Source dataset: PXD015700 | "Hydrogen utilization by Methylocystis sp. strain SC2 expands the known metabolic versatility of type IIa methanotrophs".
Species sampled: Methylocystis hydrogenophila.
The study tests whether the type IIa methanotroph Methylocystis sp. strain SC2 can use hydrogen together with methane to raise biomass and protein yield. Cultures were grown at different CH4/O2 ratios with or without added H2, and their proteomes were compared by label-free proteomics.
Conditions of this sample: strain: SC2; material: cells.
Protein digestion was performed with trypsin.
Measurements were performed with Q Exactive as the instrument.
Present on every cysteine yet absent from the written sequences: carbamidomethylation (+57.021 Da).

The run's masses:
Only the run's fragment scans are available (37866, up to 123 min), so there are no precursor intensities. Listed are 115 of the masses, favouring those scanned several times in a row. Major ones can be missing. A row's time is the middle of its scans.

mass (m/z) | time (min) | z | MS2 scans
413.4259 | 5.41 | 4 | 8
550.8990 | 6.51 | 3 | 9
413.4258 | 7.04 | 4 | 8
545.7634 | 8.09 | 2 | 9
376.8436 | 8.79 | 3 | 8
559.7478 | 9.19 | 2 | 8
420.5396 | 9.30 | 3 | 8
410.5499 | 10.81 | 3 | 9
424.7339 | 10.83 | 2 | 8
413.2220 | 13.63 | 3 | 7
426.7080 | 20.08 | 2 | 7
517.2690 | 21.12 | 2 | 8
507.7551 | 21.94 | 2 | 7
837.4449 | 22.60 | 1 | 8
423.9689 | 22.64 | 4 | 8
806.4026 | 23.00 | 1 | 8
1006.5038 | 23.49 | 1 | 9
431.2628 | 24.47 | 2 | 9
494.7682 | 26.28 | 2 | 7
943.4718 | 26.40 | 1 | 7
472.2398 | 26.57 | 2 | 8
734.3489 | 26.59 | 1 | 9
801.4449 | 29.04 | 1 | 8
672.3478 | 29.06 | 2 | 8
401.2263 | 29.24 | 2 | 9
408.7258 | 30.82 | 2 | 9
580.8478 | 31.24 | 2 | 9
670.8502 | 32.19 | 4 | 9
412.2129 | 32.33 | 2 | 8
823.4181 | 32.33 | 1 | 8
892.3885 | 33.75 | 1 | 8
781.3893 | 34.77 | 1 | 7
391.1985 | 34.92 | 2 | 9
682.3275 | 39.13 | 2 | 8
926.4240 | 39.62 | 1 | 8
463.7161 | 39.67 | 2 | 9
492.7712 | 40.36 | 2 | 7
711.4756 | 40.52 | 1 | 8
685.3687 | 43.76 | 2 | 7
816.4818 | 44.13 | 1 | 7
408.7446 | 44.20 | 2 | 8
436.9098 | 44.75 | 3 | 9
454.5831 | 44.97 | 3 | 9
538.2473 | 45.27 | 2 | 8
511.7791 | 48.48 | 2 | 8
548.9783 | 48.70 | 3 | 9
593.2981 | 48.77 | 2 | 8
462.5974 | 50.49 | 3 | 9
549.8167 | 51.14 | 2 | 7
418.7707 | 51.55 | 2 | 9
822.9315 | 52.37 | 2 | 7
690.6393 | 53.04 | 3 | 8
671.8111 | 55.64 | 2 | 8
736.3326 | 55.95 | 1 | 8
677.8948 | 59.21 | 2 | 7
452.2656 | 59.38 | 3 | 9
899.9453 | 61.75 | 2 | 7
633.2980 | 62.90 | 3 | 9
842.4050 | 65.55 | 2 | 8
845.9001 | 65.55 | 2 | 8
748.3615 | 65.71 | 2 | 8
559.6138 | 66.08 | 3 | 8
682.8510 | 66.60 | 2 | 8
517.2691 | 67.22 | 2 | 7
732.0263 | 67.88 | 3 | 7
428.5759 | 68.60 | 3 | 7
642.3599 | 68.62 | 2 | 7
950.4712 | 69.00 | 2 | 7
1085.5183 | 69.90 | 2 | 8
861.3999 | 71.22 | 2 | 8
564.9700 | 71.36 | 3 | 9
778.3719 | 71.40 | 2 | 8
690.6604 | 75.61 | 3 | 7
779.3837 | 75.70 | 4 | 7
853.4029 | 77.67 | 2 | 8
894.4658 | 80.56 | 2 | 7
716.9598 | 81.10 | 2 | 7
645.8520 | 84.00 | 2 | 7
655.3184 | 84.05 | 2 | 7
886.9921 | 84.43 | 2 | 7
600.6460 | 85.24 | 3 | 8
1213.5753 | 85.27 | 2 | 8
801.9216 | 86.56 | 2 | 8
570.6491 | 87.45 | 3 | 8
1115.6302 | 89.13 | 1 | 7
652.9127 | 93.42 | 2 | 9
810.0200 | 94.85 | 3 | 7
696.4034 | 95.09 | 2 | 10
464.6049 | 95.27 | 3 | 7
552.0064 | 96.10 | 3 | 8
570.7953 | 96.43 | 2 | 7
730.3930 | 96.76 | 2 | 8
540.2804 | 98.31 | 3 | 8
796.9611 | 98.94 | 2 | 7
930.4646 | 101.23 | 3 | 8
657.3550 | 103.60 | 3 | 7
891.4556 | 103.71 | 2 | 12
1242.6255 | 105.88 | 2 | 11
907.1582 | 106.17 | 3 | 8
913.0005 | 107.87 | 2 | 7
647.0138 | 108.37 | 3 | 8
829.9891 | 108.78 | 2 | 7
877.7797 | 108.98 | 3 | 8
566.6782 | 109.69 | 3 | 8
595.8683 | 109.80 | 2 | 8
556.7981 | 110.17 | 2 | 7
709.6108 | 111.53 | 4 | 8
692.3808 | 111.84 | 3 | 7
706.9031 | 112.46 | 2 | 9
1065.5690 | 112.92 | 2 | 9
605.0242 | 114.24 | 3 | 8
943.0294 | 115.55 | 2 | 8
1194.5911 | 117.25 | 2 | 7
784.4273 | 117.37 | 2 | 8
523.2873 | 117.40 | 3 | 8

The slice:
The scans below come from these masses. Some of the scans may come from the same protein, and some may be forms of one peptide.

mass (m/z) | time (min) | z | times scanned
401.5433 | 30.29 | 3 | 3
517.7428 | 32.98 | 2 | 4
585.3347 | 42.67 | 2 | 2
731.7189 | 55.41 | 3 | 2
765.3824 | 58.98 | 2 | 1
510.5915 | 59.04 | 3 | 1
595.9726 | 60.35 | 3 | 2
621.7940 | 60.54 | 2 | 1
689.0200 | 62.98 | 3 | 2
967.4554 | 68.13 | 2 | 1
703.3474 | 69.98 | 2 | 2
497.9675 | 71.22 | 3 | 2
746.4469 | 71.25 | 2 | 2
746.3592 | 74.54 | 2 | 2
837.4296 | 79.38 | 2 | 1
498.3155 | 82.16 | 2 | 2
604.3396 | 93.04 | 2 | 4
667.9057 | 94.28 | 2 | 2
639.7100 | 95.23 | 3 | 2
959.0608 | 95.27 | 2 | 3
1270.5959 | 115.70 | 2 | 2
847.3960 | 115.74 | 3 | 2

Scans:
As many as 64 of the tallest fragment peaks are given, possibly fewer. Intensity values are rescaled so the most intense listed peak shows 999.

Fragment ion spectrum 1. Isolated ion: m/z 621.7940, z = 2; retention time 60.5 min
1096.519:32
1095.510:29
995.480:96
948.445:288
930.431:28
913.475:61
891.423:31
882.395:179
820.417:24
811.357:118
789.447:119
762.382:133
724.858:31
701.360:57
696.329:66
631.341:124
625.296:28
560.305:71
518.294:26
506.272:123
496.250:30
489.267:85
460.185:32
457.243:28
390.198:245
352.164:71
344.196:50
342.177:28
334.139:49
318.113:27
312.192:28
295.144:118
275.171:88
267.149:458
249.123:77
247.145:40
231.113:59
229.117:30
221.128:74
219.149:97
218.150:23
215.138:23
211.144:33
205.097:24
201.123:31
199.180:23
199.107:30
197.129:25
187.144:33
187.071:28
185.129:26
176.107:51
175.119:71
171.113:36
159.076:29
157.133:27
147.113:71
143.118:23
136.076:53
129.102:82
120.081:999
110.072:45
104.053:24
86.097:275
Sequence: FFGEMAAVDGAK - 99%
Fragment annotation: 104.053 immonium M, 120.081 immonium F, 129.102 y(1)-H2O, 143.118 int AV-CO, 147.113 y(1), 159.076 int GE-CO, 171.113 int AV, 187.071 int GE, 201.123 y(2)-NH3, 205.097 int FG, 218.150 y(2), 267.149 a(2), 275.171 y(3), 295.144 b(2), 318.113 int GEM, 334.139 int FGE, 352.164 b(3), 390.198 y(4), 489.267 y(5), 560.305 y(6), 631.341 y(7), 762.382 y(8), 891.423 y(9), 930.431 y(10)-H2O, 948.445 y(10), 1095.510 y(11), 1096.519 y(11) M+1

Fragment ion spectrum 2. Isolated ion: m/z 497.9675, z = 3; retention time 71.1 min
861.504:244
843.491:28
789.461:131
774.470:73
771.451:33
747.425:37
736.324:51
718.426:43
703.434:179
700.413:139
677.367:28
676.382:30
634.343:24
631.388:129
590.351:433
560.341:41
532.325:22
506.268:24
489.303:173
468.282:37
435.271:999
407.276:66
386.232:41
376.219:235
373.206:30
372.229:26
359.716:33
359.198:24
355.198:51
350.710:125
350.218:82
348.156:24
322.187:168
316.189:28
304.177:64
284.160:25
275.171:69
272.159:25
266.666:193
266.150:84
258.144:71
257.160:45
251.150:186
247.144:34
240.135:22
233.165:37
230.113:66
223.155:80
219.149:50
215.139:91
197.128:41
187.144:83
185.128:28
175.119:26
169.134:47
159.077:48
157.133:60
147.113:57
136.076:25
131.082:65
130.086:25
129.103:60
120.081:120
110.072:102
Sequence: HIAIPVSAITITQK - 99%
Fragment annotation: 110.072 immonium H, 129.103 y(1)-H2O, 130.086 y(1)-NH3, 131.082 int SA-CO, 147.113 y(1), 157.133 int IA-CO, 159.077 int SA, 169.134 int PV-CO, 185.128 int IA, 187.144 int IT-CO, 197.128 int PV, 215.139 int IT, 223.155 a(2), 230.113 int TQ, 251.150 b(2), 257.160 y(2)-H2O, 258.144 y(2)-NH3, 266.150 int PVS-H2O, 266.666 b(5)++, 272.159 int SAI, 275.171 y(2), 284.160 int PVS, 304.177 b(3)-H2O, 316.189 int TIT, 322.187 b(3), 350.710 b(7)-H2O++, 355.198 int PVSA, 359.716 b(7)++, 373.206 int SAIT, 376.219 y(3), 386.232 b(8)-H2O++, 407.276 a(4), 435.271 b(4), 468.282 int PVSAI, 489.303 y(4), 532.325 b(5), 590.351 y(5), 631.388 b(6), 700.413 b(7)-H2O, 703.434 y(6), 718.426 b(7), 771.451 b(8)-H2O, 774.470 y(7), 789.461 b(8), 843.491 y(8)-H2O, 861.504 y(8)

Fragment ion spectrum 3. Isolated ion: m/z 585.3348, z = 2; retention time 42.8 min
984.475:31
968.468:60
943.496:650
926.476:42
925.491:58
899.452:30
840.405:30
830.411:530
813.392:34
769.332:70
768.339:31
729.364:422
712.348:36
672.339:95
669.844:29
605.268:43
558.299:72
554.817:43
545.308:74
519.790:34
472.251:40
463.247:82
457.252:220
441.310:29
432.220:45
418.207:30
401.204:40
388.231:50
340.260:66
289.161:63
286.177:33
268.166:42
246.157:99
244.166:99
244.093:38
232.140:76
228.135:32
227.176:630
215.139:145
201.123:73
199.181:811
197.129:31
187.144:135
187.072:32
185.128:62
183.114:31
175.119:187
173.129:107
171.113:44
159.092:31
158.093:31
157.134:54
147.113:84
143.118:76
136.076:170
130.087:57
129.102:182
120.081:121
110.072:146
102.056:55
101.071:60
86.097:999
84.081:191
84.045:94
Sequence: LILTGNTPANR - 99%
Fragment annotation: 86.097 immonium L/I, 158.093 y(1)-NH3, 175.119 y(1), 187.144 int LT-CO, 197.129 int LT-H2O, 199.181 a(2), 215.139 int LT, 227.176 b(2), 289.161 y(2), 340.260 b(3), 441.310 b(4), 457.252 y(4), 463.247 y(9)-H2O++, 472.251 y(9)++, 519.790 y(10)-H2O++, 558.299 y(5), 672.339 y(6), 729.364 y(7), 813.392 y(8)-NH3, 830.411 y(8), 925.491 y(9)-H2O, 926.476 y(9)-NH3, 943.496 y(9)

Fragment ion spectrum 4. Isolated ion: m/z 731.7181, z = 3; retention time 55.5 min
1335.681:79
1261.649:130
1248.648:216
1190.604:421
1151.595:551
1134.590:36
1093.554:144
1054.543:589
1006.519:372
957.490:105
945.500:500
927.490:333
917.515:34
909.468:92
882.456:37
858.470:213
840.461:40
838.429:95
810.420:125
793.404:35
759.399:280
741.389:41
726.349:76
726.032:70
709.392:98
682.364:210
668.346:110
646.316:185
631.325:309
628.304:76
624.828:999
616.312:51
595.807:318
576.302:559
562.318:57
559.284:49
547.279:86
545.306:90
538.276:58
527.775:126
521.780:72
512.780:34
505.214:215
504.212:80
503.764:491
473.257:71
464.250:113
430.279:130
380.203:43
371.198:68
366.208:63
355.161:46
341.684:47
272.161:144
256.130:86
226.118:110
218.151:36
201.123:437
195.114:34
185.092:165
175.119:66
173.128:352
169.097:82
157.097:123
Sequence: KGSTGQSIVSPPPFQHDLAAR - 99%
Fragment annotation: 157.097 int SP-CO, 169.097 b(2)-NH3, 173.128 int SI-CO, 175.119 y(1), 185.092 int SP, 195.114 int PP, 201.123 int SI, 256.130 b(3)-NH3, 341.684 y(6)++, 371.198 b(8)-H2O++, 380.203 b(8)++, 430.279 y(4), 464.250 b(10)-H2O++, 473.257 b(10)++, 512.780 b(11)-H2O++, 521.780 b(11)++, 527.775 y(9)++, 545.306 y(5), 559.284 b(6), 576.302 y(10)++, 616.312 y(11)-NH3++, 624.828 y(11)++, 628.304 b(7)-H2O, 646.316 b(7), 668.346 y(12)++, 682.364 y(6), 741.389 b(8)-H2O, 759.399 b(8), 810.420 y(7), 840.461 b(9)-H2O, 858.470 b(9), 927.490 b(10)-H2O, 945.500 b(10), 957.490 y(8), 1054.543 y(9), 1151.595 y(10), 1248.648 y(11), 1335.681 y(12)

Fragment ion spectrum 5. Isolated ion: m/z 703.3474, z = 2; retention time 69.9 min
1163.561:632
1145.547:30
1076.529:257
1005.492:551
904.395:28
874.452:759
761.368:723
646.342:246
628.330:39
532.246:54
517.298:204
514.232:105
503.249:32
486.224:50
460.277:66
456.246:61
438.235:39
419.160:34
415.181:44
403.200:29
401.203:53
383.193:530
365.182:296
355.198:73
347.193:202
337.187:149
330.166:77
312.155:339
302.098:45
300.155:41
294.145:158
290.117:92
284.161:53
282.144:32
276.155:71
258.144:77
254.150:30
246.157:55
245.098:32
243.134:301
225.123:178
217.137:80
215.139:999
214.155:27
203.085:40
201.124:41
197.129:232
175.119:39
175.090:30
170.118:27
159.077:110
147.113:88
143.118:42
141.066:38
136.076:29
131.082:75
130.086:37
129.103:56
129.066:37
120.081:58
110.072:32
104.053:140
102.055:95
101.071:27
Sequence: ELSAMIDEGLAEK - 99%
Fragment annotation: 102.055 a(1), 104.053 immonium M, 129.103 y(1)-H2O, 130.086 y(1)-NH3, 131.082 int SA-CO, 141.066 int SA-H2O, 147.113 y(1), 159.077 int SA, 175.090 int AM-CO, 201.124 int LS, 203.085 int AM, 215.139 a(2), 225.123 b(2)-H2O, 243.134 b(2), 258.144 y(2)-H2O, 276.155 y(2), 282.144 int EGL-H2O, 290.117 int SAM, 300.155 int EGL, 302.098 int DEG, 312.155 b(3)-H2O, 330.166 b(3), 347.193 y(3), 383.193 b(4)-H2O, 401.203 b(4), 403.200 int LSAM, 415.181 int IDEG, 460.277 y(4), 503.249 y(9)++, 514.232 b(5)-H2O, 517.298 y(5), 532.246 b(5), 628.330 y(6)-H2O, 646.342 y(6), 761.368 y(7), 874.452 y(8), 1005.492 y(9), 1076.529 y(10), 1145.547 y(11)-H2O, 1163.561 y(11)

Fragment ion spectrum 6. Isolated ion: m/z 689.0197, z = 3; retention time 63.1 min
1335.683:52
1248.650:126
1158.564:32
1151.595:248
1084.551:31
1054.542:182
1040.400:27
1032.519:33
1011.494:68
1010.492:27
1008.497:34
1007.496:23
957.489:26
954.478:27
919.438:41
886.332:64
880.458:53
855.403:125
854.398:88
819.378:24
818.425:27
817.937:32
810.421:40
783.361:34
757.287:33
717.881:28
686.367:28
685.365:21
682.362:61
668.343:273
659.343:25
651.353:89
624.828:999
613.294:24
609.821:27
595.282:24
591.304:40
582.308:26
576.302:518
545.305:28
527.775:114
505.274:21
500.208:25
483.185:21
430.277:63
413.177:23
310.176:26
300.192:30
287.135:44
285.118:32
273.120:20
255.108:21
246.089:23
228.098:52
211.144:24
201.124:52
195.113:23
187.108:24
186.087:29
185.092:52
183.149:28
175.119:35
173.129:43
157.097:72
Relative to scan 4, this peptide measures about 128.10 Da lighter. The peaks in common include that scan's y(9), y(9)++, y(10), y(10)++, y(11), y(11)++, y(12) and y(12)++.
Sequence: GSTGQSIVSPPPFQHDLAAR - 99%
Fragment annotation: 157.097 int SP-CO, 173.129 int SI-CO, 175.119 y(1), 185.092 int SP, 186.087 int GQ, 187.108 int VS, 195.113 int PP, 201.124 int SI, 228.098 b(3)-H2O, 255.108 int GQS-H2O, 273.120 int GQS, 285.118 b(4)-H2O, 287.135 int TGQ, 300.192 int SIV, 413.177 b(5)-H2O, 430.277 y(4), 500.208 b(6)-H2O, 527.775 y(9)++, 545.305 y(5), 576.302 y(10)++, 613.294 b(7)-H2O, 624.828 y(11)++, 659.343 y(12)-H2O++, 668.343 y(12)++, 682.362 y(6), 717.881 y(13)++, 810.421 y(7), 817.937 y(15)++, 957.489 y(8), 1054.542 y(9), 1151.595 y(10), 1248.650 y(11), 1335.683 y(12)

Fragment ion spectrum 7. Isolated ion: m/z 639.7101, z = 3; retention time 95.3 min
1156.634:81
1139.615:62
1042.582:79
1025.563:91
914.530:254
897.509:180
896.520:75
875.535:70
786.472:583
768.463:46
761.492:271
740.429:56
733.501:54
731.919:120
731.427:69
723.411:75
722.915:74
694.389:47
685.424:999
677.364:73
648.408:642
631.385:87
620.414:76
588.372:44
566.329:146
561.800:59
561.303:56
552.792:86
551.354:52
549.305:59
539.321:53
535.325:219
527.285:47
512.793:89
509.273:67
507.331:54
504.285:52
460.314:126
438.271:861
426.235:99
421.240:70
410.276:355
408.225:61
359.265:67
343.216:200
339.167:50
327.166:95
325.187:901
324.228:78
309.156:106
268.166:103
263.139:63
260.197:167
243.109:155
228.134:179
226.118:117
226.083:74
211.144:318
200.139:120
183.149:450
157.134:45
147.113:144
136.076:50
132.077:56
Sequence: PINIPLLNQQTPQTVLK - 99%
Fragment annotation: 147.113 y(1), 183.149 a(2), 200.139 int IN-CO, 211.144 b(2), 226.118 int PQ, 228.134 int IN, 243.109 int NQ, 260.197 y(2), 309.156 int QTP-H2O, 324.228 int IPL, 325.187 b(3), 327.166 int QTP, 343.216 y(6)++, 359.265 y(3), 410.276 a(4), 421.240 b(4)-NH3, 426.235 int PQTV, 438.271 b(4), 460.314 y(4), 507.331 a(5), 512.793 y(9)-H2O++, 535.325 b(5), 539.321 int PQTVL, 566.329 int PLLNQ, 588.372 y(5), 620.414 a(6), 631.385 b(6)-NH3, 648.408 b(6), 685.424 y(6), 694.389 int PLLNQQ, 731.427 y(13)-H2O++, 731.919 y(13)-NH3++, 733.501 a(7), 740.429 y(13)++, 761.492 b(7), 768.463 y(7)-H2O, 786.472 y(7), 875.535 b(8), 896.520 y(8)-H2O, 897.509 y(8)-NH3, 914.530 y(8), 1025.563 y(9)-NH3, 1042.582 y(9), 1139.615 y(10)-NH3, 1156.634 y(10)

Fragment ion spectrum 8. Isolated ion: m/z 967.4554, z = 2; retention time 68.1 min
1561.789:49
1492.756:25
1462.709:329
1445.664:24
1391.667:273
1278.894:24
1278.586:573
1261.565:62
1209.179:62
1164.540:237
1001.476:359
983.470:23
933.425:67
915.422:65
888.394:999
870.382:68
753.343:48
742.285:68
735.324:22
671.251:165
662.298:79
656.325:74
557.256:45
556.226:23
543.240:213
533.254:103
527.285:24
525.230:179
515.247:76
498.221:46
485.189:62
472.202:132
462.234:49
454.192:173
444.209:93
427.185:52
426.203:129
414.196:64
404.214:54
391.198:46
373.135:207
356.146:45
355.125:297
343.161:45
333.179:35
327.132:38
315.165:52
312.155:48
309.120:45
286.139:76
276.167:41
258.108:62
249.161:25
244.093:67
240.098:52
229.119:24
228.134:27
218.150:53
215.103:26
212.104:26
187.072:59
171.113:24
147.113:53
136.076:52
Sequence: EGADVAINYLPEEEADAK - 99%
Fragment annotation: 136.076 immonium Y, 147.113 y(1), 171.113 int VA, 187.072 b(2), 215.103 int DV, 218.150 y(2), 228.134 int IN, 240.098 b(3)-H2O, 244.093 int GAD, 258.108 b(3), 286.139 int ADV, 315.165 y(3)-H2O, 333.179 y(3), 343.161 int GADV, 355.125 b(4)-H2O, 356.146 int PEE, 373.135 b(4), 391.198 int INY, 404.214 y(4), 444.209 a(5), 454.192 b(5)-H2O, 462.234 int AINY, 472.202 b(5), 485.189 int PEEE, 515.247 y(5)-H2O, 525.230 b(6)-H2O, 533.254 y(5), 543.240 b(6), 556.226 int PEEEA, 656.325 b(7), 662.298 y(6), 671.251 int PEEEAD, 753.343 b(8)-NH3, 870.382 y(8)-H2O, 888.394 y(8), 915.422 b(9)-H2O, 933.425 b(9), 983.470 y(9)-H2O, 1001.476 y(9), 1164.540 y(10), 1261.565 y(11)-NH3, 1278.586 y(11), 1391.667 y(12), 1462.709 y(13)

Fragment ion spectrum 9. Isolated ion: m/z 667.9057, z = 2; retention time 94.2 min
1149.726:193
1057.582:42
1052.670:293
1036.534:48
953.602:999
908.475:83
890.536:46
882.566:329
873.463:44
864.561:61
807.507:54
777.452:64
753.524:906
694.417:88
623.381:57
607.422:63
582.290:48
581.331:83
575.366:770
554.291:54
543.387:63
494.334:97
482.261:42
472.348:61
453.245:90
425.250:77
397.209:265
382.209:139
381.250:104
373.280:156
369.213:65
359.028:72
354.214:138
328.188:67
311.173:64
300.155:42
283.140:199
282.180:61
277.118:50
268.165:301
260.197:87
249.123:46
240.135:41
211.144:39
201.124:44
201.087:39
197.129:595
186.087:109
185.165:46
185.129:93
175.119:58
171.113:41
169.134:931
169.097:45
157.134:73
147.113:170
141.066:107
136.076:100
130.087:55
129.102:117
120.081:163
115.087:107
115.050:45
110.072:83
Sequence: GGAPVAEPIAVLLK - 99%
Fragment annotation: 115.050 b(2), 129.102 y(1)-H2O, 130.087 y(1)-NH3, 147.113 y(1), 157.134 int IA-CO, 169.097 int AP, 169.134 int PV-CO, 171.113 int VA, 185.129 int IA, 186.087 b(3), 197.129 int PV, 201.087 int AE, 211.144 int PI, 260.197 y(2), 268.165 int APV, 282.180 int PIA, 283.140 b(4), 300.155 int VAE, 354.214 a(5), 373.280 y(3), 381.250 int PIAV, 382.209 b(5), 397.209 int PVAE, 425.250 a(6), 453.245 b(6), 472.348 y(4), 494.334 int PIAVL, 543.387 y(5), 554.291 a(7), 575.366 y(11)++, 582.290 b(7), 607.422 int PIAVLL, 753.524 y(7), 864.561 y(8)-H2O, 882.566 y(8), 953.602 y(9), 1052.670 y(10), 1149.726 y(11)

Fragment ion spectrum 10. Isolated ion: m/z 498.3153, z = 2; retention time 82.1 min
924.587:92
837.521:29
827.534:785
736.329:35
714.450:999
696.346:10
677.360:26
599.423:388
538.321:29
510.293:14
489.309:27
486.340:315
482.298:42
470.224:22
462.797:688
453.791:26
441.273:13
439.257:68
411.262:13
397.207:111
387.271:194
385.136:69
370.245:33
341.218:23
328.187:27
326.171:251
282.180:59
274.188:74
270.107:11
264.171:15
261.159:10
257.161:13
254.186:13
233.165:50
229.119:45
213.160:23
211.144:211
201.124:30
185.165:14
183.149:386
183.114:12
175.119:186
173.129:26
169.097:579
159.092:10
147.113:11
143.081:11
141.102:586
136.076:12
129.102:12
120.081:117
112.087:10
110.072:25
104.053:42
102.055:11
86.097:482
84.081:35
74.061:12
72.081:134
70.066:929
Sequence: APLDLVLVR - 99%
Fragment annotation: 70.066 immonium P, 72.081 immonium V, 86.097 immonium L/I, 112.087 immonium R-NH3, 141.102 a(2), 169.097 b(2), 175.119 y(1), 183.149 int PL-CO, 185.165 int LV-CO, 201.124 int LD-CO, 211.144 int PL, 213.160 int LV, 229.119 int LD, 254.186 a(3), 257.161 y(2)-NH3, 264.171 b(3)-H2O, 274.188 y(2), 282.180 b(3), 326.171 int PLD, 328.187 int DLV, 370.245 y(3)-NH3, 387.271 y(3), 397.207 b(4), 439.257 int PLDL, 441.273 int LDLV, 453.791 y(8)-H2O++, 462.797 y(8)++, 482.298 a(5), 486.340 y(4), 489.309 parent-H2O++, 510.293 b(5), 538.321 int PLDLV, 599.423 y(5), 714.450 y(6), 827.534 y(7), 924.587 y(8)

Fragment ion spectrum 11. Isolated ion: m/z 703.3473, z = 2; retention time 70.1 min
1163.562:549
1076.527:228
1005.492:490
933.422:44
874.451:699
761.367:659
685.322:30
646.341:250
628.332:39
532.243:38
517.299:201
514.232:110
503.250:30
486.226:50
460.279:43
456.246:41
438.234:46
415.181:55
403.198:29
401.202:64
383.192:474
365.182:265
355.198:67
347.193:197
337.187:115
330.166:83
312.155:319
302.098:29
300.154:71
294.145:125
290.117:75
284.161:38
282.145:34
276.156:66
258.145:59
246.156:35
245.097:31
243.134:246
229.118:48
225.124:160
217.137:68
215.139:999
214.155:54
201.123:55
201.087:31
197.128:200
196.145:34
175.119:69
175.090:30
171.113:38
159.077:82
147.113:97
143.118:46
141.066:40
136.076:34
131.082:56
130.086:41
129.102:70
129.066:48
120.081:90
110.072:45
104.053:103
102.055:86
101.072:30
The same precursor as scan 5 and at about the same time. Shared peaks include that scan's y(5), y(6), y(7), y(8), y(9), y(9)++, y(10) and y(11).
Sequence: ELSAMIDEGLAEK - 99%
Fragment annotation: 102.055 a(1), 104.053 immonium M, 129.102 y(1)-H2O, 130.086 y(1)-NH3, 131.082 int SA-CO, 141.066 int SA-H2O, 143.118 int GL-CO, 147.113 y(1), 159.077 int SA, 171.113 int GL, 201.087 int AE, 201.123 int LS, 215.139 a(2), 225.124 b(2)-H2O, 229.118 int ID, 243.134 b(2), 258.145 y(2)-H2O, 276.156 y(2), 282.145 int EGL-H2O, 290.117 int SAM, 300.154 int EGL, 302.098 int DEG, 312.155 b(3)-H2O, 330.166 b(3), 347.193 y(3), 383.192 b(4)-H2O, 401.202 b(4), 403.198 int LSAM, 415.181 int IDEG, 460.279 y(4), 503.250 y(9)++, 514.232 b(5)-H2O, 517.299 y(5), 532.243 b(5), 628.332 y(6)-H2O, 646.341 y(6), 761.367 y(7), 874.451 y(8), 1005.492 y(9), 1076.527 y(10), 1163.562 y(11)

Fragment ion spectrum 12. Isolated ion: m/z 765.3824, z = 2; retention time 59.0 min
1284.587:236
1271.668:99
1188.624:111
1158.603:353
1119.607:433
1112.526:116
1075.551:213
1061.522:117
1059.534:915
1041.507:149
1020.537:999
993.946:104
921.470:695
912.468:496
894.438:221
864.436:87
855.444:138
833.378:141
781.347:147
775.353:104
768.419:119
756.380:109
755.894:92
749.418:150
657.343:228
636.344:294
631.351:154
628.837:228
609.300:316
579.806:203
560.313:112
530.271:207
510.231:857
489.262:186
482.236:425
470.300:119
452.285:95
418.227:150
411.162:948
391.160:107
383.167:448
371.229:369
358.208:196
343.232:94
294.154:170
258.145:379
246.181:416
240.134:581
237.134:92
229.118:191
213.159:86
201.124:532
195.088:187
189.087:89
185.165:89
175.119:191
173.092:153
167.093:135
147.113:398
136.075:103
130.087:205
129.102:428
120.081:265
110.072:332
Sequence: SEGHVVGDIFAGDVK - 99%
Fragment annotation: 110.072 immonium H, 120.081 immonium F, 129.102 y(1)-H2O, 130.087 y(1)-NH3, 147.113 y(1), 167.093 int GH-CO, 189.087 a(2), 195.088 int GH, 201.124 int DI-CO, 229.118 int DI, 237.134 int HV, 246.181 y(2), 294.154 int GHV, 383.167 a(4), 391.160 int FAGD, 411.162 b(4), 418.227 y(4), 482.236 a(5), 489.262 y(5), 510.231 b(5), 560.313 y(11)++, 609.300 b(6), 628.837 y(12)++, 636.344 y(6), 657.343 y(13)++, 749.418 y(7), 756.380 parent-H2O++, 781.347 b(8), 864.436 y(8), 894.438 b(9), 921.470 y(9), 1020.537 y(10), 1041.507 b(10), 1112.526 b(11), 1119.607 y(11), 1284.587 b(13)

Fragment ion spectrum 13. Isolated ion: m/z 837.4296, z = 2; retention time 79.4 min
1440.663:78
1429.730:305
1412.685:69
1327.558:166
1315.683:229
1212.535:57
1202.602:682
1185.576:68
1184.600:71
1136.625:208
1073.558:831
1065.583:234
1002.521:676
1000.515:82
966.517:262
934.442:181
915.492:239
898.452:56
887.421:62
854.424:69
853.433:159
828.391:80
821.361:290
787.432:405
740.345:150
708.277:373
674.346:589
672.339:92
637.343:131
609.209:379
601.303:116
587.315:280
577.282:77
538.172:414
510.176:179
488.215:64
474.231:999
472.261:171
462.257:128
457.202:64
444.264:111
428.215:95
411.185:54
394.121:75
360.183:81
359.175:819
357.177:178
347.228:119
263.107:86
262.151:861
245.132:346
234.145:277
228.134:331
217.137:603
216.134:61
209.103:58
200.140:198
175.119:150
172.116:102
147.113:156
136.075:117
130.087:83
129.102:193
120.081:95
Sequence: MINLEASQLSLPDSR - 99%
Fragment annotation: 175.119 y(1), 200.140 int IN-CO, 217.137 a(2), 228.134 int IN, 245.132 b(2), 262.151 y(2), 357.177 int NLE, 359.175 b(3), 428.215 int NLEA, 444.264 a(4), 457.202 y(4)-NH3, 472.261 b(4), 474.231 y(4), 587.315 y(5), 601.303 b(5), 672.339 b(6), 674.346 y(6), 787.432 y(7), 915.492 y(8), 1000.515 b(9), 1002.521 y(9), 1073.558 y(10), 1184.600 y(11)-H2O, 1185.576 y(11)-NH3, 1202.602 y(11), 1315.683 y(12), 1429.730 y(13)

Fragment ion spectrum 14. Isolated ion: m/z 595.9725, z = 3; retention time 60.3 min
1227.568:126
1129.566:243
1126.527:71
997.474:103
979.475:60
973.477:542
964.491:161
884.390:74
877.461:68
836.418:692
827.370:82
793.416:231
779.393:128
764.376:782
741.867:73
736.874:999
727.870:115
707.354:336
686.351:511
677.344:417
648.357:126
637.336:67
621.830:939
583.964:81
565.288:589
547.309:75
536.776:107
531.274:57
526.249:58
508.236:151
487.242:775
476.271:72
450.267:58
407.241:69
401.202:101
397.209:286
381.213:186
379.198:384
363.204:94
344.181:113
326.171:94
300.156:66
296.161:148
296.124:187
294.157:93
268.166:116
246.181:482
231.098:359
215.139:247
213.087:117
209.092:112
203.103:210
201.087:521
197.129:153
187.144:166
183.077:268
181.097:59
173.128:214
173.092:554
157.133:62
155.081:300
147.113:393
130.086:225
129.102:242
Sequence: EALTEIGVHGMTATEVK - 99%
Fragment annotation: 129.102 y(1)-H2O, 130.086 y(1)-NH3, 147.113 y(1), 173.092 a(2), 183.077 b(2)-H2O, 187.144 int LT-CO, 197.129 int LT-H2O, 201.087 b(2), 203.103 int TE-CO, 213.087 int TE-H2O, 215.139 int LT, 231.098 int TE, 246.181 y(2), 294.157 int GVH, 296.161 b(3)-H2O, 300.156 int EIG, 326.171 int LTE-H2O, 344.181 int LTE, 397.209 b(4)-H2O, 401.202 int TEIG, 407.241 int IGVH, 476.271 y(4), 487.242 y(9)++, 526.249 b(5)-H2O, 536.776 y(10)++, 547.309 y(5), 565.288 y(11)++, 621.830 y(12)++, 648.357 y(6), 677.344 y(13)-H2O++, 686.351 y(13)++, 727.870 y(14)-H2O++, 736.874 y(14)++, 779.393 y(7), 793.416 y(15)++, 836.418 y(8), 973.477 y(9), 1129.566 y(11)
Apparently also in the isolation window: EPSLGPCFGVK, charge 2, m/z 595.80; its peaks: 707.354 y(6), 764.376 y(7), 877.461 y(8), 964.491 y(9)

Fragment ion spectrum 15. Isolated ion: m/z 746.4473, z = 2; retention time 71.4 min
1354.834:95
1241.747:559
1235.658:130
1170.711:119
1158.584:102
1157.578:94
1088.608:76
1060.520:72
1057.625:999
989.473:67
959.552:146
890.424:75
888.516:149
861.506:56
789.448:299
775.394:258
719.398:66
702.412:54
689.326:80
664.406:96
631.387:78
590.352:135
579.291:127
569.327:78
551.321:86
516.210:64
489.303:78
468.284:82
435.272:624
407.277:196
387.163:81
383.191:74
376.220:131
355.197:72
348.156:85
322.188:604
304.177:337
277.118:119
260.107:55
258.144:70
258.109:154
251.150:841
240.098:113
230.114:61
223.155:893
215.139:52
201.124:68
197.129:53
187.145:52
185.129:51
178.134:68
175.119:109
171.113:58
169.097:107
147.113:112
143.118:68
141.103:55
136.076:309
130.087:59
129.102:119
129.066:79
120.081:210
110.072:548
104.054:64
The same neutral mass as scan 2, at another charge and at about the same time. Recurring here: that scan's b(3), b(4), b(6), y(1), y(3), y(4), y(5) and y(8).
Sequence: HIAIPVSAITITQK - 99%
Fragment annotation: 110.072 immonium H, 129.102 y(1)-H2O, 130.087 y(1)-NH3, 147.113 y(1), 185.129 int IA, 187.145 int IT-CO, 197.129 int PV, 215.139 int IT, 223.155 a(2), 230.114 int TQ, 251.150 b(2), 258.144 y(2)-NH3, 304.177 b(3)-H2O, 322.188 b(3), 355.197 int PVSA, 376.220 y(3), 407.277 a(4), 435.272 b(4), 468.284 int PVSAI, 489.303 y(4), 569.327 int PVSAIT, 590.352 y(5), 631.387 b(6), 861.506 y(8), 1057.625 y(10), 1170.711 y(11), 1241.747 y(12), 1354.834 y(13)

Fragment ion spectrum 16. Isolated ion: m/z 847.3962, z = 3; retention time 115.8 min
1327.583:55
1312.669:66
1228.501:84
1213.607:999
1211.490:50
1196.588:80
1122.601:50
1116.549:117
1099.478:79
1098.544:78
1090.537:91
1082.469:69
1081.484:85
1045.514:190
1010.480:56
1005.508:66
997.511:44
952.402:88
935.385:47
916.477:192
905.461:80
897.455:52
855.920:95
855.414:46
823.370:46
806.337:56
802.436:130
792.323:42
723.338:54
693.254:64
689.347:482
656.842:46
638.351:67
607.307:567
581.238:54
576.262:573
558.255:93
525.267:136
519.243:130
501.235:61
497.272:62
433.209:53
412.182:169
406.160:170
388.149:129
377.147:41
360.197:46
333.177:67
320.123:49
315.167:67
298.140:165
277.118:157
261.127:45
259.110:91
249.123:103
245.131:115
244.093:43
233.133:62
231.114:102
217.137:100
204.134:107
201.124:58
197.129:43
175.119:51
Sequence: EFEIGFDNFEVPAENLLGGEEGK - 99%
Fragment annotation: 197.129 int VP, 204.134 y(2), 244.093 int EN, 249.123 a(2), 259.110 b(2)-H2O, 277.118 b(2), 298.140 int PAE, 315.167 y(3)-H2O, 320.123 int GFD, 333.177 y(3), 377.147 int FDN, 388.149 b(3)-H2O, 406.160 b(3), 412.182 int PAEN, 433.209 int IGFD, 501.235 b(4)-H2O, 519.243 b(4), 525.267 int PAENL, 558.255 b(5)-H2O, 576.262 b(5), 607.307 y(12)++, 638.351 int PAENLL, 656.842 y(13)++, 689.347 y(7), 723.338 b(6), 802.436 y(8), 916.477 y(9), 935.385 b(8)-NH3, 952.402 b(8), 1045.514 y(10), 1098.544 y(11)-H2O, 1099.478 b(9), 1116.549 y(11), 1196.588 y(12)-NH3, 1211.490 b(10)-NH3, 1213.607 y(12), 1228.501 b(10), 1312.669 y(13), 1327.583 b(11)

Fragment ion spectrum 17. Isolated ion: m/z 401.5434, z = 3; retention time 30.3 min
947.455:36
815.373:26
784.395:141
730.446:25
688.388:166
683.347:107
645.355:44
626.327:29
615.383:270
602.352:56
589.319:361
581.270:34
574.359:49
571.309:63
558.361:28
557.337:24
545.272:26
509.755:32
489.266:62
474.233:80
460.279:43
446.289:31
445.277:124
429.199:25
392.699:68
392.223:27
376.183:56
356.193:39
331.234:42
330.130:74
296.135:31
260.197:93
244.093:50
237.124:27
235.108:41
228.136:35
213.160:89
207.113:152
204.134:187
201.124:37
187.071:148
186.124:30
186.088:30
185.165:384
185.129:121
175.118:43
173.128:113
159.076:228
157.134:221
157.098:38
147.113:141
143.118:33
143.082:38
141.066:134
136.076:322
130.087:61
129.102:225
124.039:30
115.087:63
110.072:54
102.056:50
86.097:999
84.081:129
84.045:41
Sequence: LAAYTGHIGDGK - 99%
Fragment annotation: 84.081 immonium K-NH3, 86.097 immonium L/I, 110.072 immonium H, 115.087 int AA-CO, 129.102 y(1)-H2O, 130.087 y(1)-NH3, 136.076 immonium Y, 141.066 int TG-H2O, 143.082 int AA, 147.113 y(1), 157.134 a(2), 159.076 int TG, 185.129 b(2), 186.124 y(2)-H2O, 204.134 y(2), 207.113 int AY-CO, 235.108 int AY, 296.135 int TGH, 376.183 y(4), 392.699 y(8)++, 474.233 y(9)++, 489.266 y(5), 509.755 y(10)++, 545.272 y(11)++, 626.327 y(6), 683.347 y(7), 784.395 y(8), 947.455 y(9)
Apparently also in the isolation window: AGVQVLSK, charge 2, m/z 401.24; its peaks: 228.136 b(3), 356.193 b(4), 574.359 y(5), 730.446 y(7)

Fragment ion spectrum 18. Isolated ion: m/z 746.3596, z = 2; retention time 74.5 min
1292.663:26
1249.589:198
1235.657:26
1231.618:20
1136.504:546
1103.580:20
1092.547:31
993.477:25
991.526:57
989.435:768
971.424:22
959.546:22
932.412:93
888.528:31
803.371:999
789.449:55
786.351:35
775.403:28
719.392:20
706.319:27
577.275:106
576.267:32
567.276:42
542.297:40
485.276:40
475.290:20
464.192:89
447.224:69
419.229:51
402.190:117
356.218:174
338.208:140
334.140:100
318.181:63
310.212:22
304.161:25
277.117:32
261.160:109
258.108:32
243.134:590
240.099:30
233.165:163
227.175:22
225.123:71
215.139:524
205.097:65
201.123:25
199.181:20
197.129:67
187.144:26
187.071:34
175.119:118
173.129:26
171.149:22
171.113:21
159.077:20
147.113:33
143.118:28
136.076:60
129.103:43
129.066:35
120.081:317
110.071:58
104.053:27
Sequence: EILFGEPEICER - 99%
Fragment annotation: 120.081 immonium F, 159.077 int GE-CO, 175.119 y(1), 187.071 int GE, 199.181 int IL-CO, 205.097 int FG, 215.139 a(2), 225.123 b(2)-H2O, 227.175 int IL, 233.165 int LF-CO, 243.134 b(2), 261.160 int LF, 304.161 y(2), 318.181 int LFG, 334.140 int FGE, 338.208 b(3)-H2O, 356.218 b(3), 402.190 y(6)++, 447.224 int LFGE, 464.192 y(3), 485.276 b(4)-H2O, 542.297 b(5)-H2O, 577.275 y(4), 706.319 y(5), 786.351 y(6)-NH3, 803.371 y(6), 932.412 y(7), 971.424 y(8)-H2O, 989.435 y(8), 1136.504 y(9), 1249.589 y(10)

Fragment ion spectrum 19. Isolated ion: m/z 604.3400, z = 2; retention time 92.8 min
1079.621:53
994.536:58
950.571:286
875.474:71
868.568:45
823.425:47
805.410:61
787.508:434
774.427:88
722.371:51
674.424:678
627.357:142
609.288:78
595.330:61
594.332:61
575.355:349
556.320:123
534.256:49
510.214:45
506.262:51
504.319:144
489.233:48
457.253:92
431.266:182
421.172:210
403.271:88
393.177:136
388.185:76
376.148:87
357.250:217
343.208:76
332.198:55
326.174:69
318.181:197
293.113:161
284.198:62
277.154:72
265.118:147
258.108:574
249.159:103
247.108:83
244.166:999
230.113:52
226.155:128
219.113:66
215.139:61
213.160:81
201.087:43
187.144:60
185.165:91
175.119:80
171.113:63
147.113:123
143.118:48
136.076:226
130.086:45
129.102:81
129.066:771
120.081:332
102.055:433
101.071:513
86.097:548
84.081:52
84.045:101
Sequence: GAEYIVAFLPK - 99%
Fragment annotation: 84.045 immonium E-H2O, 84.081 immonium K-NH3, 86.097 immonium L/I, 101.071 a(2), 102.055 immonium E, 120.081 immonium F, 129.066 b(2), 129.102 y(1)-H2O, 130.086 y(1)-NH3, 136.076 immonium Y, 143.118 int VA-CO, 147.113 y(1), 171.113 int VA, 185.165 int IV-CO, 201.087 int AE, 213.160 int IV, 219.113 int AF, 226.155 y(2)-H2O, 230.113 a(3), 244.166 y(2), 249.159 int YI-CO, 258.108 b(3), 265.118 int EY-CO, 277.154 int YI, 284.198 int IVA, 293.113 int EY, 318.181 int VAF, 332.198 int AFL, 357.250 y(3), 393.177 a(4), 421.172 b(4), 431.266 int IVAF, 504.319 y(4), 506.262 a(5), 534.256 b(5), 575.355 y(5), 595.330 parent-H2O++, 674.424 y(6), 787.508 y(7), 950.571 y(8), 1079.621 y(9)

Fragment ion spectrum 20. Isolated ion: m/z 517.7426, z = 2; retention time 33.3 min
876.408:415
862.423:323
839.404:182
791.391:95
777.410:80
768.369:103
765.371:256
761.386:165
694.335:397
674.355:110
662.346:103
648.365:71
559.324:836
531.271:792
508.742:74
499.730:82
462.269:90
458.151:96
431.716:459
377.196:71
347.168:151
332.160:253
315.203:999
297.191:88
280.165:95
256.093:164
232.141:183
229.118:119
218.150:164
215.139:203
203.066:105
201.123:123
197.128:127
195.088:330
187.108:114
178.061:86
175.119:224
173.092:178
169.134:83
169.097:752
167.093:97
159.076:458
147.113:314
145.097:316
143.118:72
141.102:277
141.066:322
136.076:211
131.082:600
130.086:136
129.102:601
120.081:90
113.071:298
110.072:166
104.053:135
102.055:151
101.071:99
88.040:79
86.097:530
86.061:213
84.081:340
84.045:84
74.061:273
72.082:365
Sequence: GTDSDPFPAK - 99%
Fragment annotation: 74.061 immonium T, 84.081 immonium K-NH3, 88.040 immonium D, 120.081 immonium F, 129.102 y(1)-H2O, 130.086 y(1)-NH3, 131.082 a(2), 141.066 b(2)-H2O, 147.113 y(1), 159.076 b(2), 201.123 y(2)-NH3, 218.150 y(2), 256.093 b(3)-H2O, 280.165 y(5)++, 297.191 y(3)-H2O, 315.203 y(3), 458.151 b(5)-H2O, 462.269 y(4), 508.742 parent-H2O++, 559.324 y(5), 674.355 y(6), 761.386 y(7), 876.408 y(8)

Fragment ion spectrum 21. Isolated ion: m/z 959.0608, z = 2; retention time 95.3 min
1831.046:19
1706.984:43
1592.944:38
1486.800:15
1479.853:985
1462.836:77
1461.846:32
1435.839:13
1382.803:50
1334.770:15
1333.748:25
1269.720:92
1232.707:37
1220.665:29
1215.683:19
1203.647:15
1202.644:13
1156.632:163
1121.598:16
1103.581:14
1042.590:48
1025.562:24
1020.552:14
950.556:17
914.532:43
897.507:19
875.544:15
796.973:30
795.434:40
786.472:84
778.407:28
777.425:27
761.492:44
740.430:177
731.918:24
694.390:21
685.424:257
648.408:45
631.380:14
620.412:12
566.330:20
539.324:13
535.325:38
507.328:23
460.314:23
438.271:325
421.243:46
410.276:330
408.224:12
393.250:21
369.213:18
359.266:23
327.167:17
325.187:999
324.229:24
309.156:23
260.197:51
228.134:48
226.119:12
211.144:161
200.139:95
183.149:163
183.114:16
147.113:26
The same neutral mass as scan 7, at another charge and at about the same time. Shared peaks include scan 7's y(3), y(4), y(6), y(7), y(8), y(9), y(10) and y(13)++.
Sequence: PINIPLLNQQTPQTVLK - 99%
Fragment annotation: 147.113 y(1), 183.149 a(2), 200.139 int IN-CO, 211.144 b(2), 226.119 int PQ, 228.134 int IN, 260.197 y(2), 309.156 int QTP-H2O, 324.229 int IPL, 325.187 b(3), 327.167 int QTP, 359.266 y(3), 410.276 a(4), 421.243 b(4)-NH3, 438.271 b(4), 460.314 y(4), 507.328 a(5), 535.325 b(5), 566.330 int PLLNQ, 620.412 a(6), 631.380 b(6)-NH3, 648.408 b(6), 685.424 y(6), 694.390 int PLLNQQ, 731.918 y(13)-NH3++, 740.430 y(13)++, 761.492 b(7), 786.472 y(7), 796.973 y(14)++, 897.507 y(8)-NH3, 914.532 y(8), 950.556 parent-NH3++, 1025.562 y(9)-NH3, 1042.590 y(9), 1156.632 y(10), 1215.683 b(11)-NH3, 1232.707 b(11), 1269.720 y(11), 1382.803 y(12), 1461.846 y(13)-H2O, 1462.836 y(13)-NH3, 1479.853 y(13), 1592.944 y(14), 1706.984 y(15)

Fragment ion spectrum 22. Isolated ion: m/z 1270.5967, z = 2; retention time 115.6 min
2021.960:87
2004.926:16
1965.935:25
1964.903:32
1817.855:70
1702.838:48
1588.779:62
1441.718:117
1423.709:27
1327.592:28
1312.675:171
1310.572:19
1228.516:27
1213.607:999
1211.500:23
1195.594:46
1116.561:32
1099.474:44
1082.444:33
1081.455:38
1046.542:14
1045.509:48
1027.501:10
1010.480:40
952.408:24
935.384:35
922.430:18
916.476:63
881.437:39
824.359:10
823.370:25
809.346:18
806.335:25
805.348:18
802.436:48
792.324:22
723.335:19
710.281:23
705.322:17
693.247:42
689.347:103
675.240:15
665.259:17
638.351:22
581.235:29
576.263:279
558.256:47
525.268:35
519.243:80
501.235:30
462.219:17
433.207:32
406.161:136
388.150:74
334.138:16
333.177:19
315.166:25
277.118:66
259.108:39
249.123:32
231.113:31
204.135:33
Same neutral mass as scan 16, at another charge and at about the same time. Shared peaks include scan 16's y(3), y(7), y(8), y(9), y(10), y(11), y(12) and y(13).
Sequence: EFEIGFDNFEVPAENLLGGEEGK - 99%
Fragment annotation: 204.135 y(2), 249.123 a(2), 259.108 b(2)-H2O, 277.118 b(2), 315.166 y(3)-H2O, 333.177 y(3), 388.150 b(3)-H2O, 406.161 b(3), 433.207 int IGFD, 462.219 y(4), 501.235 b(4)-H2O, 519.243 b(4), 525.268 int PAENL, 558.256 b(5)-H2O, 576.263 b(5), 638.351 int PAENLL, 689.347 y(7), 705.322 b(6)-H2O, 723.335 b(6), 802.436 y(8), 916.476 y(9), 935.384 b(8)-NH3, 952.408 b(8), 1027.501 y(10)-H2O, 1045.509 y(10), 1081.455 b(9)-H2O, 1082.444 b(9)-NH3, 1099.474 b(9), 1116.561 y(11), 1195.594 y(12)-H2O, 1211.500 b(10)-NH3, 1213.607 y(12), 1228.516 b(10), 1310.572 b(11)-NH3, 1312.675 y(13), 1327.592 b(11), 1423.709 y(14)-H2O, 1441.718 y(14), 1588.779 y(15), 1702.838 y(16), 1817.855 y(17), 2004.926 b(18)-NH3, 2021.960 b(18)

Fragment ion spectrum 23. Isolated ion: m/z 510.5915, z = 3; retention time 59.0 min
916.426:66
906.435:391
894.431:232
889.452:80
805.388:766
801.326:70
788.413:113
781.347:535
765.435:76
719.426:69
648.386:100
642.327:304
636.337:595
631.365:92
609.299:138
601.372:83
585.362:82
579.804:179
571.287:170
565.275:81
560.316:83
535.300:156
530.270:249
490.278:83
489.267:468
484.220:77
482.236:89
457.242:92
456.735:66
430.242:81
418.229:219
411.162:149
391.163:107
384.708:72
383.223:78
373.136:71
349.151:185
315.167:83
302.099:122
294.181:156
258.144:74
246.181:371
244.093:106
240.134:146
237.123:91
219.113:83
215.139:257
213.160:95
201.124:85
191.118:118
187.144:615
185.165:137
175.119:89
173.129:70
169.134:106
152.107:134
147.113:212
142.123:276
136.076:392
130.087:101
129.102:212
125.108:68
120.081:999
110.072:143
The same neutral mass as scan 12, in a different charge state and at about the same time. The peaks in common include scan 12's b(6), b(8), b(9), y(1), y(2), y(4), y(5) and y(6).
Sequence: SEGHVVGDIFAGDVK - 99%
Fragment annotation: 110.072 immonium H, 120.081 immonium F, 129.102 y(1)-H2O, 130.087 y(1)-NH3, 147.113 y(1), 244.093 int AGD, 246.181 y(2), 391.163 int FAGD, 411.162 b(4), 418.229 y(4), 489.267 y(5), 609.299 b(6), 636.337 y(6), 781.347 b(8), 894.431 b(9)

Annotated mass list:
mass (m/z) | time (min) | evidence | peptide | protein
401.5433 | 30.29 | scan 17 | LAAYTGHIGDGK | Nitrogen regulatory protein P-II (A0ABX6EL38)
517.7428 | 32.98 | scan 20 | GTDSDPFPAK | Acyl-CoA dehydrogenase (A0A3G8M9W1)
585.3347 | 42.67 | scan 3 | LILTGNTPANR | Acyl-CoA dehydrogenase (A0A3G8M9W1)
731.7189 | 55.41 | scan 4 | KGSTGQSIVSPPPFQHDLAAR | Crp/Fnr family transcriptional regulator (A0ABX6EM19)
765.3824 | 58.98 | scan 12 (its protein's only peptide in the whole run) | SEGHVVGDIFAGDVK | ribose-phosphate diphosphokinase (A0ABX6EHP6) (rests on one peptide)
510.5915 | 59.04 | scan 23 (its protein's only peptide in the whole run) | SEGHVVGDIFAGDVK | ribose-phosphate diphosphokinase (A0ABX6EHP6) (rests on one peptide)
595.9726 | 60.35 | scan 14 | EALTEIGVHGMTATEVK | Nitrogen regulatory protein P-II (A0ABX6EL38)
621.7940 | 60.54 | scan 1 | FFGEMAAVDGAK | Crp/Fnr family transcriptional regulator (A0ABX6EM19)
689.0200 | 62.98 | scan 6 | GSTGQSIVSPPPFQHDLAAR | Crp/Fnr family transcriptional regulator (A0ABX6EM19)
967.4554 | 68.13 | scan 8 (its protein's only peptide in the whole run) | EGADVAINYLPEEEADAK | SDR family oxidoreductase (A0ABX6EED3) (rests on one peptide)
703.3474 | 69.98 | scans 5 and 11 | ELSAMIDEGLAEK | Crp/Fnr family transcriptional regulator (A0ABX6EM19)
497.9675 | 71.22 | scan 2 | HIAIPVSAITITQK | PRC-barrel domain containing protein (A0A3G8M368)
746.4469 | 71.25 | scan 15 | HIAIPVSAITITQK | PRC-barrel domain containing protein (A0A3G8M368)
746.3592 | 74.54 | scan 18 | EILFGEPEICER | Crp/Fnr family transcriptional regulator (A0ABX6EM19)
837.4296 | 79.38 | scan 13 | MINLEASQLSLPDSR | Yip1 domain-containing protein (A0A3G8MAV3)
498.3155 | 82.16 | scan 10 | APLDLVLVR | Phosphoribosyltransferase (A0ABX6EFL1)
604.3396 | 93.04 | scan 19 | GAEYIVAFLPK | Nitrogen regulatory protein P-II (A0ABX6EL38)
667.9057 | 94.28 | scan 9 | GGAPVAEPIAVLLK | Phosphoribosyltransferase (A0ABX6EFL1)
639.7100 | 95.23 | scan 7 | PINIPLLNQQTPQTVLK | Yip1 domain-containing protein (A0A3G8MAV3)
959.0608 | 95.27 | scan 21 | PINIPLLNQQTPQTVLK | Yip1 domain-containing protein (A0A3G8MAV3)
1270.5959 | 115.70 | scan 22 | EFEIGFDNFEVPAENLLGGEEGK | Acyl-CoA dehydrogenase (A0A3G8M9W1)
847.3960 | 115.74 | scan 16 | EFEIGFDNFEVPAENLLGGEEGK | Acyl-CoA dehydrogenase (A0A3G8M9W1)

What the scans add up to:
- Scans 1, 4, 5, 6, 11 and 18: 5 peptides of Crp/Fnr family transcriptional regulator (F7D13_15935, A0ABX6EM19, Methylocystis rosea). These scans cover residues 76-87, 110-121, 161-181 and 192-204 of its 229 residues.
- Scans 3, 16, 20 and 22: 3 peptides of Acyl-CoA dehydrogenase (EHO51_15530, A0A3G8M9W1, Methylocystis rosea). These scans cover residues 141-151, 359-368 and 385-407 of its 557 residues.
- Scans 7, 13 and 21: 2 peptides of Yip1 domain-containing protein (EHO51_15175, A0A3G8MAV3, Methylocystis rosea). These scans cover residues 2-33 of its 176 residues.
- Scans 9 and 10: 2 peptides of Phosphoribosyltransferase (F7D13_04720, A0ABX6EFL1, Methylocystis rosea). These scans cover residues 33-55 of its 223 residues.
- Scans 14, 17 and 19: 3 peptides of Nitrogen regulatory protein P-II (F7D13_02690, A0ABX6EL38, Methylocystis rosea). These scans cover residues 18-34, 48-58 and 79-90 of its 112 residues.